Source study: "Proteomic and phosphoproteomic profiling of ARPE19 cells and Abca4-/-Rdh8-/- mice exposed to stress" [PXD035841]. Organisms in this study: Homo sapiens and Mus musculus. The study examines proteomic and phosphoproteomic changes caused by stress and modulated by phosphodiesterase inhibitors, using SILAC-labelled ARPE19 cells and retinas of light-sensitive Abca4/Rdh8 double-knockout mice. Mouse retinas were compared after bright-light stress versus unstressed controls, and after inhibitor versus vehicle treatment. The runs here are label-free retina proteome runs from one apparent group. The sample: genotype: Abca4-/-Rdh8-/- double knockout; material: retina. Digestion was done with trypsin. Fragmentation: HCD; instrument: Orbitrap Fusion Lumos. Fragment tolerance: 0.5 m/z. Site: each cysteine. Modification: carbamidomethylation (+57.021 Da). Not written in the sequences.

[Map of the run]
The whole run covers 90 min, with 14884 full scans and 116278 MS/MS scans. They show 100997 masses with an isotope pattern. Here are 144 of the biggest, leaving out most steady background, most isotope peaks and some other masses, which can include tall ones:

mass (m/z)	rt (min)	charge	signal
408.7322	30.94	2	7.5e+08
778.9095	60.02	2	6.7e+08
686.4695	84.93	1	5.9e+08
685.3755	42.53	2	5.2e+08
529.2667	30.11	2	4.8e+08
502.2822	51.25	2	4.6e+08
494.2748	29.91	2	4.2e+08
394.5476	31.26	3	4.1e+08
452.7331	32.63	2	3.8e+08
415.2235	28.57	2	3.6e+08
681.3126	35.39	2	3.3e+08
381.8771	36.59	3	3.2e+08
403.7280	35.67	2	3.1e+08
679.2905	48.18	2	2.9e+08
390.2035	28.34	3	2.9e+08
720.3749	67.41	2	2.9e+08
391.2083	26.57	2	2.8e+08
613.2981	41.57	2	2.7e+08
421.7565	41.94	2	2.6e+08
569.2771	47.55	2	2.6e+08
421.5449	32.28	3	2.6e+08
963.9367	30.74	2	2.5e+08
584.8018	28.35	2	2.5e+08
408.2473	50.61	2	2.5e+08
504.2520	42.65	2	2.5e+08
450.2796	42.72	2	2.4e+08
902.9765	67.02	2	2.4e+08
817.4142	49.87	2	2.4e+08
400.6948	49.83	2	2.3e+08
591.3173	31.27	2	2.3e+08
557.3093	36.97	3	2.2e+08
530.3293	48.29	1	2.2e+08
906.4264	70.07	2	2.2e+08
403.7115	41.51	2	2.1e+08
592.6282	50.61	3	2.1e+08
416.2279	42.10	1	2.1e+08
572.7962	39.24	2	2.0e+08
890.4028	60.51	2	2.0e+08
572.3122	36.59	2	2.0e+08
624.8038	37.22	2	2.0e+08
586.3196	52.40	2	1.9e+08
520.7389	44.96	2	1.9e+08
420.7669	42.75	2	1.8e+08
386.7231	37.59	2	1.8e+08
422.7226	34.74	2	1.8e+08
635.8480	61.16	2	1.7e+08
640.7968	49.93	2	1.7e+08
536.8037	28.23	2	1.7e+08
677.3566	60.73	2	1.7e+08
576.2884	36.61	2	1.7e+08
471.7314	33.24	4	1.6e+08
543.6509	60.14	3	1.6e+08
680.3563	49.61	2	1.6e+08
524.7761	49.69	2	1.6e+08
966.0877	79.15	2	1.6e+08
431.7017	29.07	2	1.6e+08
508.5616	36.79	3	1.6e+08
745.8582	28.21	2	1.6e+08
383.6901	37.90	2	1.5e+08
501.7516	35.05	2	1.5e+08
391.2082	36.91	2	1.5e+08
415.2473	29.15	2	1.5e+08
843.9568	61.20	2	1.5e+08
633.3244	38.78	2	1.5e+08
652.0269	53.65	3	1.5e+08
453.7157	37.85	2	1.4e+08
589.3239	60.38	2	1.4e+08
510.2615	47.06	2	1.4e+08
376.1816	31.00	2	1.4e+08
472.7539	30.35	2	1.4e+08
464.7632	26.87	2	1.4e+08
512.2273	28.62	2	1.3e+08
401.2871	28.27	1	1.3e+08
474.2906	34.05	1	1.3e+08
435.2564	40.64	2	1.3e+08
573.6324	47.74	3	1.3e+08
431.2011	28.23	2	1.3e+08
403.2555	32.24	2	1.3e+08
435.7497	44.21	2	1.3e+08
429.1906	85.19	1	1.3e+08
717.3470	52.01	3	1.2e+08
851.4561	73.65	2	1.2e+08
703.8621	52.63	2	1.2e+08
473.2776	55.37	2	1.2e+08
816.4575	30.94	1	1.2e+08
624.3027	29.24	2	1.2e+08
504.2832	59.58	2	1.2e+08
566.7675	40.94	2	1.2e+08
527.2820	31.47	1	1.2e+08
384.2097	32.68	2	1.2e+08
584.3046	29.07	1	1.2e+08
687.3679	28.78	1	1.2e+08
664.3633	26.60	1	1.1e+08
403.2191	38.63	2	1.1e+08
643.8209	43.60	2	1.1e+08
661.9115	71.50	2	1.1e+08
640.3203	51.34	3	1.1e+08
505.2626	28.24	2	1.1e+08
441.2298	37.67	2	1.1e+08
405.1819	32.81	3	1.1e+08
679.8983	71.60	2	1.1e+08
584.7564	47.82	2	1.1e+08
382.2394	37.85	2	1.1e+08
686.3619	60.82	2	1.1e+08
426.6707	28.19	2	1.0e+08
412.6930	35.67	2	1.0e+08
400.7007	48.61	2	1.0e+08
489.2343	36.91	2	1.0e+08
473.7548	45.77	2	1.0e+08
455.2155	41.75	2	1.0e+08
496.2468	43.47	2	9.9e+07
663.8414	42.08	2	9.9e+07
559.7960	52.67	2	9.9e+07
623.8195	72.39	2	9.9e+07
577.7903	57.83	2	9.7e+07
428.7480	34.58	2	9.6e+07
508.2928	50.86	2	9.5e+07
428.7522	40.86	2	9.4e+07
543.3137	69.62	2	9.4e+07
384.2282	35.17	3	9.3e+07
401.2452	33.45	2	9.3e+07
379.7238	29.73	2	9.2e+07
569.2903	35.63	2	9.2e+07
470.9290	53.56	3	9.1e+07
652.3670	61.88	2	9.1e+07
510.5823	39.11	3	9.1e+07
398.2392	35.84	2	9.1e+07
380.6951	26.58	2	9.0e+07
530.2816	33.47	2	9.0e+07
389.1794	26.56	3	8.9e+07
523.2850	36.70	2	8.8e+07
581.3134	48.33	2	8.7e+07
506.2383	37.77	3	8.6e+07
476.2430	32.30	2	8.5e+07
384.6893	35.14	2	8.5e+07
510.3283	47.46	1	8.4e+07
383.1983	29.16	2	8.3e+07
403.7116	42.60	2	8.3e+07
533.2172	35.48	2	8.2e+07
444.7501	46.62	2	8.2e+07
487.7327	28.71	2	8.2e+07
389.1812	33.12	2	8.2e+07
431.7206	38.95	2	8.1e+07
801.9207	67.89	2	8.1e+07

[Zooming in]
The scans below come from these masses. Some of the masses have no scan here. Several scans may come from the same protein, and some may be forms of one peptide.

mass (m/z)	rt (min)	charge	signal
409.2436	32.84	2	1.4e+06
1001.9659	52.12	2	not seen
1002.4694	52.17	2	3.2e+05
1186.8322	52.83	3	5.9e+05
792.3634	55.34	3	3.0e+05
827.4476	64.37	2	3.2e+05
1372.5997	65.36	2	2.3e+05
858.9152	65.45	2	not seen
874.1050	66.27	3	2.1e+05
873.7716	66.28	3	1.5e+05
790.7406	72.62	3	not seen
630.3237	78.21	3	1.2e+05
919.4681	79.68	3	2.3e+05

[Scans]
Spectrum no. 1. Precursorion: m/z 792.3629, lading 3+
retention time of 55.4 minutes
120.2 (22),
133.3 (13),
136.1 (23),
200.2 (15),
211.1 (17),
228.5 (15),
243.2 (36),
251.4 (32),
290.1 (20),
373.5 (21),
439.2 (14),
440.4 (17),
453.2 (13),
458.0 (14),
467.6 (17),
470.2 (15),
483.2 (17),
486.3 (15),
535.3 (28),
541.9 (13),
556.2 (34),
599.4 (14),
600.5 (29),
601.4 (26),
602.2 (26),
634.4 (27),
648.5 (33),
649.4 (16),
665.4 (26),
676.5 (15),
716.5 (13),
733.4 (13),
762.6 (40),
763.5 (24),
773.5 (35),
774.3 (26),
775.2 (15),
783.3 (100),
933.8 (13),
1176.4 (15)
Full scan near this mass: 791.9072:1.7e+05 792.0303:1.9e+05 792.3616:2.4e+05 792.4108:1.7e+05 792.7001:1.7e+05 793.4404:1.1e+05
Interpreted peaks:
439.2 → y3 +TYR
773.5 → y6 +GNY
251.4 → b2 +LH
535.3 → b5 +GLN
648.5 → b6 +I
762.6 → b7 +N
600.5 → b10(2+) +YNC
716.5 → y5 or y11-H2O(2+)
136.1 → imm. Y
649.4 → b6+i
763.5 → b7+i
Matches:
1) LHGLNINYNCEICGNYTYR picked at isotope +1, 0.75
2) LHGLNIN(deam)YNCEICGNYTYR, 0.05

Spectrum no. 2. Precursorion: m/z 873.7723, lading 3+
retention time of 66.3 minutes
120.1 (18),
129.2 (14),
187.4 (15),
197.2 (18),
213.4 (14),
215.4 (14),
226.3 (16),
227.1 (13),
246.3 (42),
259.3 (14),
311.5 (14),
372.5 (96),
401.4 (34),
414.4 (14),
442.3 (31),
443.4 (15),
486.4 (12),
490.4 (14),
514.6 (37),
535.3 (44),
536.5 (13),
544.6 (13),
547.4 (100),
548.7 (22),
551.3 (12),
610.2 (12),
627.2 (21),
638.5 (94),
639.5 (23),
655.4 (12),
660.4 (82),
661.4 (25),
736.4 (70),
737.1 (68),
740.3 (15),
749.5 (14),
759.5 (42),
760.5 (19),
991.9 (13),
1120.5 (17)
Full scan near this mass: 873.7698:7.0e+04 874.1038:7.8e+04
Interpreted peaks:
246.3 → y2 +AR
490.4 → y4 +ED
547.4 → y5 +G
660.4 → y6 +L
759.5 → y7 +V
535.3 → y9(2+) +FY
991.9 → y17(2+)
442.3 → b4
638.5 → b6 +PV
655.4 → y11-H2O(2+)
414.4 → a4
120.1 → imm. F
639.5 → b6+i
661.4 → y6+i
760.5 → y7+i
Matches:
1) KVTLPVPDQEGQEEFYVLGEDAR, 0.90

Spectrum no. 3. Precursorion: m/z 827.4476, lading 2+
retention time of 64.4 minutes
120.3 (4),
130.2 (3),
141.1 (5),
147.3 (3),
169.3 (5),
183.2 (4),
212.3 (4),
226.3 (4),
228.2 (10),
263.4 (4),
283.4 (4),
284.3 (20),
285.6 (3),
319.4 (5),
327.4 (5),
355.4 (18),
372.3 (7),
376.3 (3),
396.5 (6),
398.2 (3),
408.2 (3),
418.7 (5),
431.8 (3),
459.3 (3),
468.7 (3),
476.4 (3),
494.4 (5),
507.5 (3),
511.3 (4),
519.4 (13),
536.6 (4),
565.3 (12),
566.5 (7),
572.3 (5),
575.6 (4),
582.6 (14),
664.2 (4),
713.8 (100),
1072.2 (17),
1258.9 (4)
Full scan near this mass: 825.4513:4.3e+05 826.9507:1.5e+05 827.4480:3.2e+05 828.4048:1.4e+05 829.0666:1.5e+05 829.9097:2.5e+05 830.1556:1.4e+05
Interpreted peaks:
147.3 → y1 +K
319.4 → y3 +AT
1258.9 → y12
713.8 → y14(2+) +PA
228.2 → b2 +LN
396.5 → b4 +PA
511.3 → b5 +D
582.6 → b6 +A
130.2 → y1-NH3
494.4 → b5-NH3
565.3 → y5 or b6-NH3
120.3 → imm. F
Matches:
1) LNPADAPN(deam)PVVFVATK, 0.85

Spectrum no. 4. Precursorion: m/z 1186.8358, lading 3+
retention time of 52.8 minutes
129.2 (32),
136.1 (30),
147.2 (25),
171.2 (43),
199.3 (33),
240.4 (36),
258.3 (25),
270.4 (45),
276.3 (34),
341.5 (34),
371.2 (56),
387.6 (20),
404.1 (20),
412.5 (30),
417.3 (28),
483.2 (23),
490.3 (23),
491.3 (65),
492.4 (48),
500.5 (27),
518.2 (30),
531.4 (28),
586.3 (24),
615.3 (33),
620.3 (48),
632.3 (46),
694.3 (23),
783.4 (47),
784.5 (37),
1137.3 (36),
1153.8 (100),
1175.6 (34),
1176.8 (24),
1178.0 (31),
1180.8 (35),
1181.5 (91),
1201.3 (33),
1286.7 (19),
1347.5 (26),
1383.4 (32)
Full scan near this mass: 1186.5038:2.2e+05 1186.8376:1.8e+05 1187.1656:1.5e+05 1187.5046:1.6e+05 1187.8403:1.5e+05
Interpreted peaks:
147.2 → y1 +K
276.3 → y2 +E
404.1 → y3 +Q
491.3 → y4 +S
620.3 → y5 +E
783.4 → y6 +Y
531.4 → y8(2+) +YD
1137.3 → y20(2+)
1201.3 → y21(2+) +K
199.3 → b2 +TP
371.2 → b4 +GD
518.2 → b5 +F
632.3 → b6 +N
258.3 → y2-H2O
615.3 → b6-NH3
171.2 → a2
490.3 → a5
1180.8 → parent-H2O(3+)
136.1 → imm. Y
Matches:
1) TPGDFNYAYQKPENAAGSPDEEDYDYESQEK picked at isotope +1, 0.80

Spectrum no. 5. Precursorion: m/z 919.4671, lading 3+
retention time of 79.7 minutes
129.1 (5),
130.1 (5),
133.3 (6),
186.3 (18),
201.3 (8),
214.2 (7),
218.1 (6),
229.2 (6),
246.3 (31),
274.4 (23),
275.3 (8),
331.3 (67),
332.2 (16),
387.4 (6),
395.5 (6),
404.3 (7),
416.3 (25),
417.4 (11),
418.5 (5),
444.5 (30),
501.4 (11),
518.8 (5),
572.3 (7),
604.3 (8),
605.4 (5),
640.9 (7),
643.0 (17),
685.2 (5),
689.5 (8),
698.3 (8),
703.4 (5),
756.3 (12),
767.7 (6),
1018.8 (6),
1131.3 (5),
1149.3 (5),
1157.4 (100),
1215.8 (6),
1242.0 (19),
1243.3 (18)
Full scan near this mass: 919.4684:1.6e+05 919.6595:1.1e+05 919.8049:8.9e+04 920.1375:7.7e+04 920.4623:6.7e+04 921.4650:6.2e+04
Interpreted peaks:
218.1 → y2 +AK
404.3 → y3 +W
604.3 → y5 +SL
703.4 → y6 +V
1242.0 → y23(2+)
274.4 → b2 +CL
331.3 → b3 +G
444.5 → b4 +I
756.3 → b7 +PNT
698.3 → b13(2+)
129.1 → y1-H2O
387.4 → y3-NH3
689.5 → b13-H2O(2+)
133.3 → a1
246.3 → a2
416.3 → a4
Matches:
1) CLGIPNTAHFANVTQIEDAVSLWAK picked at isotope +1, 0.40
2) CLGIPNTAHFANVTQ(deam)IEDAVSLWAK, 0.20
3) CLGIPNTAHFAN(deam)VTQIEDAVSLWAK, 0.15
4) CLGIPN(deam)TAHFANVTQIEDAVSLWAK, 0.10

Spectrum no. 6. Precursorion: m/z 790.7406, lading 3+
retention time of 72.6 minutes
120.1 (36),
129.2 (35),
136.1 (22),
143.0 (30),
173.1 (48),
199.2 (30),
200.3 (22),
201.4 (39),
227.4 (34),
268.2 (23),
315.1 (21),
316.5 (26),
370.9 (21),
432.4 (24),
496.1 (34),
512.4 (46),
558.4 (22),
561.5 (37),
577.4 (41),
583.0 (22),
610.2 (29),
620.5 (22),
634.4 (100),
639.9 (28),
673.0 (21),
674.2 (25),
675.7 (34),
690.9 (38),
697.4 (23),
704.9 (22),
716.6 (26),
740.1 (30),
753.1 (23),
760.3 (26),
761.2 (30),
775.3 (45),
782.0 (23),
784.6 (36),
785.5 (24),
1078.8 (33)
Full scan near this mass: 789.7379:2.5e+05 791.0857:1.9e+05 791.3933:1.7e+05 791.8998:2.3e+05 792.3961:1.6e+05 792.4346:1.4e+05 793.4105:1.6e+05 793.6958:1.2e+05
Interpreted peaks:
674.2 → y5
775.3 → y6 +T
673.0 → y11(2+)
634.4 → b12(2+)
690.9 → b13(2+) +I
784.6 → parent-H2O(3+)
Matches:
1) EKPGQ(deam)VSEVAQLISQTLEQER, 0.55
2) EKPGQVSEVAQ(deam)LISQTLEQER, 0.25
3) EKPGQVSEVAQLISQ(deam)TLEQER, 0.05

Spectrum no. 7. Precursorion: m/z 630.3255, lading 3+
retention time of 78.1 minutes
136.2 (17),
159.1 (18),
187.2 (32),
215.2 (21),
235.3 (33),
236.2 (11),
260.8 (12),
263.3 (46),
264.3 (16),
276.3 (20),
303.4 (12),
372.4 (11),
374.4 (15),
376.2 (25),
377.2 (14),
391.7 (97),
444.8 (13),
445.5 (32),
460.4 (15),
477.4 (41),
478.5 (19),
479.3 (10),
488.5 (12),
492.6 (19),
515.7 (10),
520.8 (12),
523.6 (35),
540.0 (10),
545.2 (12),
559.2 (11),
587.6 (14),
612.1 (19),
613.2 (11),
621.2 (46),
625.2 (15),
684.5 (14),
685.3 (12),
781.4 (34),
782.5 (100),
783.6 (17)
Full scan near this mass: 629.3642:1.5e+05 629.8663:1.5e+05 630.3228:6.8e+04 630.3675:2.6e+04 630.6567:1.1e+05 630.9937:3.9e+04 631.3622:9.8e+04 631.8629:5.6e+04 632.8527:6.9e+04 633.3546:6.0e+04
Interpreted peaks:
303.4 → y2 +QR
374.4 → y3 +A
445.5 → y4 +A
444.8 → y8(2+)
488.5 → b4
587.6 → b5 +V
492.6 → b9-H2O(2+)
621.2 → b12-H2O(2+)
460.4 → a4
159.1 → imm. W
Matches:
1) TEAWVLETAGSLWAAQR, 0.90

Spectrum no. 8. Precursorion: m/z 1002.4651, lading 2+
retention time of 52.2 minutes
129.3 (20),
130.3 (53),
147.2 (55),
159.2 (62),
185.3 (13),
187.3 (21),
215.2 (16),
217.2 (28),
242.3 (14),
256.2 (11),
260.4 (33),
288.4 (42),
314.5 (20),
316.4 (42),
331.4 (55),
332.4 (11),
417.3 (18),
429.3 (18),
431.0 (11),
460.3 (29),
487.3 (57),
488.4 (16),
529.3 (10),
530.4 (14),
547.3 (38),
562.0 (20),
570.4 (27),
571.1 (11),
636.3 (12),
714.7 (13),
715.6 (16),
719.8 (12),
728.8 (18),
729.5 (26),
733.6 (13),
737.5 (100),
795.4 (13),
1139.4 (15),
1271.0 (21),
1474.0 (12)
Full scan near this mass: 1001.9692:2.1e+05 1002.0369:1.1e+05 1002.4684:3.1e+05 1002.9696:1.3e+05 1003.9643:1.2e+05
Interpreted peaks:
147.2 → y1 +K
260.4 → y2 +I
331.4 → y3 +A
460.3 → y4 +E
547.3 → y5 +S
733.6 → y6 +W
487.3 → b4
1139.4 → b11
570.4 → b11(2+)
129.3 → y1-H2O
130.3 → y1-NH3
242.3 → y2-H2O
529.3 → y5-H2O
530.4 → y5-NH3
715.6 → y6-H2O
314.5 → y3-NH3 or b3-NH3
159.2 → imm. W
488.4 → b4+i
Matches:
1) DNTRPGANSPEMWSEAIK picked at isotope +1, 0.85

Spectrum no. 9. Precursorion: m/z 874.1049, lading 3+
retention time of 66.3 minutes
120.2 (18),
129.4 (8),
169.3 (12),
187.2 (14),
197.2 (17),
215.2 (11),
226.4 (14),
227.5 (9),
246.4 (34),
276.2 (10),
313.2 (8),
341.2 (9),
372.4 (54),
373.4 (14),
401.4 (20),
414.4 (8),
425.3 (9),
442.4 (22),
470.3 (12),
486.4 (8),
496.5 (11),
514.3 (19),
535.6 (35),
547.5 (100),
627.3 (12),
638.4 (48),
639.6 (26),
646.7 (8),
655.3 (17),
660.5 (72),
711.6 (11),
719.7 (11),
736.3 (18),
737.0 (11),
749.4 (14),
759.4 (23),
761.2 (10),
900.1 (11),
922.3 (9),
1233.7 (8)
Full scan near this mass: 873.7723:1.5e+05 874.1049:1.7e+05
Interpreted peaks:
246.4 → y2 +AR
547.5 → y5 +GED
660.5 → y6 +L
759.4 → y7 +V
535.6 → y9(2+) +FY
442.4 → b4
711.6 → b13(2+)
719.7 → y12-H2O(2+)
425.3 → b4-NH3
414.4 → a4
922.3 → b16-H2O(2+) or y8
120.2 → imm. F
Matches:
1) KVTLPVPDQEGQEEFYVLGEDAR picked at isotope +1, 0.90

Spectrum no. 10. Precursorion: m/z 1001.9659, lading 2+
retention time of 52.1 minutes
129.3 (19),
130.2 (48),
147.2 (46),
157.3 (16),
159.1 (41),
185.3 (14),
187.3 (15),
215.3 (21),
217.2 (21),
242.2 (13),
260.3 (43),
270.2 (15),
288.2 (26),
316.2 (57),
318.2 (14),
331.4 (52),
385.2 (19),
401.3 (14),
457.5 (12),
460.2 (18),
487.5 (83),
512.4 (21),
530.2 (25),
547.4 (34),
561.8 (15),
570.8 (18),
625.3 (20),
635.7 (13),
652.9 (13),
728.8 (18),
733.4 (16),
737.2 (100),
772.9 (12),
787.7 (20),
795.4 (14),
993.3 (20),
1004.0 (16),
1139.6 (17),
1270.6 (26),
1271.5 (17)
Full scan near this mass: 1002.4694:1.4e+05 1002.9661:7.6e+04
Interpreted peaks:
147.2 → y1 +K
260.3 → y2 +I
331.4 → y3 +A
460.2 → y4 +E
547.4 → y5 +S
733.4 → y6 +W
487.5 → b4
457.5 → b9(2+)
1139.6 → b11 +PE
1270.6 → b12 +M
129.3 → y1-H2O
130.2 → y1-NH3
242.2 → y2-H2O
159.1 → imm. W
1271.5 → b12+i
Matches:
1) DNTRPGANSPEMWSEAIK, 0.99

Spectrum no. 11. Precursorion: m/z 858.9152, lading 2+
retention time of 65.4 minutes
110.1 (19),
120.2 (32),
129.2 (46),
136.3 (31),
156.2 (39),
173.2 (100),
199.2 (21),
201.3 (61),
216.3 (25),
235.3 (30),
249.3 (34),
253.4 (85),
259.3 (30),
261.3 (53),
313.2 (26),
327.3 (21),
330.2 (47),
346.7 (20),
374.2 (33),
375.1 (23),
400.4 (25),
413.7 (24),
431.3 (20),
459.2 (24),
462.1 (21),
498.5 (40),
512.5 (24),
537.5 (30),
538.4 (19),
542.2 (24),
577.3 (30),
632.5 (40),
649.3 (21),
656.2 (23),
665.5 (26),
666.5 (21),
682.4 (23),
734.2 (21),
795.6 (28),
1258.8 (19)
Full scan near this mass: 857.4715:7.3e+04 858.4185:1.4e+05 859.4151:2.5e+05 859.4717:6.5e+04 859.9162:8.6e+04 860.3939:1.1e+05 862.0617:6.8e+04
Interpreted peaks:
261.3 → y2 +NK
374.2 → y3 +L
537.5 → y4 +Y
1258.8 → y10
201.3 → b2 +SI
330.2 → b3 +E
459.2 → b4 +E
129.2 → y1-H2O
649.3 → y5-NH3
512.5 → b5-H2O
173.2 → a2
431.3 → a4
120.2 → imm. F
136.3 → imm. Y
Matches:
1) SIEEACFTLQ(deam)YLNK, 0.55
2) SIEEACFTLQYLN(deam)K, 0.25
3) SIEEACFTLQYLNK picked at isotope +1, 0.05

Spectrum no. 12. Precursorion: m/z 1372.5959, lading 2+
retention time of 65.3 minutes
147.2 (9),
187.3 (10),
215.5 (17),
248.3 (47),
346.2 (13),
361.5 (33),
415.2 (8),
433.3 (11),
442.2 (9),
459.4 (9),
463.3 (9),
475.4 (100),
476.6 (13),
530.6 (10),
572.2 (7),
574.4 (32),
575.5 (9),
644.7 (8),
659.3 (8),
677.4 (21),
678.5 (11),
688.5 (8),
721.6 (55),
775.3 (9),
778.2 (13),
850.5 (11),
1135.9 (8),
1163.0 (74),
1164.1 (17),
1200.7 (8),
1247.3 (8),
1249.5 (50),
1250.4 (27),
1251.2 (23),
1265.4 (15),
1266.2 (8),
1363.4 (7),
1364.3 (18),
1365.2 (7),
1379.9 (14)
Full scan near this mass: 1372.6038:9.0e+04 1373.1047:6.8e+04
Interpreted peaks:
147.2 → y1 +K
248.3 → y2 +T
361.5 → y3 +I
475.4 → y4 +N
574.4 → y5 +V
721.6 → y6 +F
850.5 → y7 +E
1163.0 → y10 +PSQ
1249.5 → y11 +S
1265.4 → y22(2+)
346.2 → b3 +DVM
433.3 → b4 +S
677.4 → b6 +DE
778.2 → b7 +T
415.2 → b4-H2O
659.3 → b6-H2O
187.3 → a2
1363.4 → parent-H2O(2+)
476.6 → y4+i
575.5 → y5+i
678.5 → b6+i
1164.1 → y10+i
1250.4 → y11+i
Matches:
1) DVMSDETNNEETESPSQEFVNITK picked at isotope +1, 0.50
2) DVMSDETNN(deam)EETESPSQEFVNITK, 0.15
3) DVMSDETN(deam)NEETESPSQEFVNITK, 0.15
4) DVMSDETNNEETESPSQ(deam)EFVNITK, 0.05

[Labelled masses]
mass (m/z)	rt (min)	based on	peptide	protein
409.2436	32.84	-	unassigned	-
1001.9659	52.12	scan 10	DNTRPGANSPEMWSEAIK	Ddx1
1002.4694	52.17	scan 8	DNTRPGANSPEMWSEAIK picked at isotope +1	Ddx1
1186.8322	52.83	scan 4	TPGDFNYAYQKPENAAGSPDEEDYDYESQEK picked at isotope +1 (uncertain)	Map1b, if the peptide is right
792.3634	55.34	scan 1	LHGLNINYNCEICGNYTYR picked at isotope +1 (uncertain)	Sf3a3
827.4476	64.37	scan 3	LNPADAPN(deam)PVVFVATK	Mta2
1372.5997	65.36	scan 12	DVMSDETNNEETESPSQEFVNITK picked at isotope +1 (modification uncertain)	Map1b
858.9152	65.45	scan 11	SIEEACFTLQ(deam)YLNK (modification uncertain)	Map1b
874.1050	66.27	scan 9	KVTLPVPDQEGQEEFYVLGEDAR picked at isotope +1	Ubxn6
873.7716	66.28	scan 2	KVTLPVPDQEGQEEFYVLGEDAR	Ubxn6
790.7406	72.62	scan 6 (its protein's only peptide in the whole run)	EKPGQ(deam)VSEVAQLISQTLEQER (site uncertain)	PPP1R9A (rests on one peptide)
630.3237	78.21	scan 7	TEAWVLETAGSLWAAQR	Scrn2
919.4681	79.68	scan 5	CLGIPNTAHFANVTQIEDAVSLWAK picked at isotope +1 (modification uncertain)	Sf3a3

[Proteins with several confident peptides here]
- Scans 1 and 5: 2 peptides of Splicing factor 3A subunit 3 (Sf3a3, Q9D554). These scans cover residues 399-417 and 437-461 of its 501 residues.
- Scans 11 and 12: 2 peptides of Microtubule-associated protein 1B (Map1b, P14873). These scans cover residues 377-390 and 1138-1161 of its 2464 residues. Scan 4 may belong here too.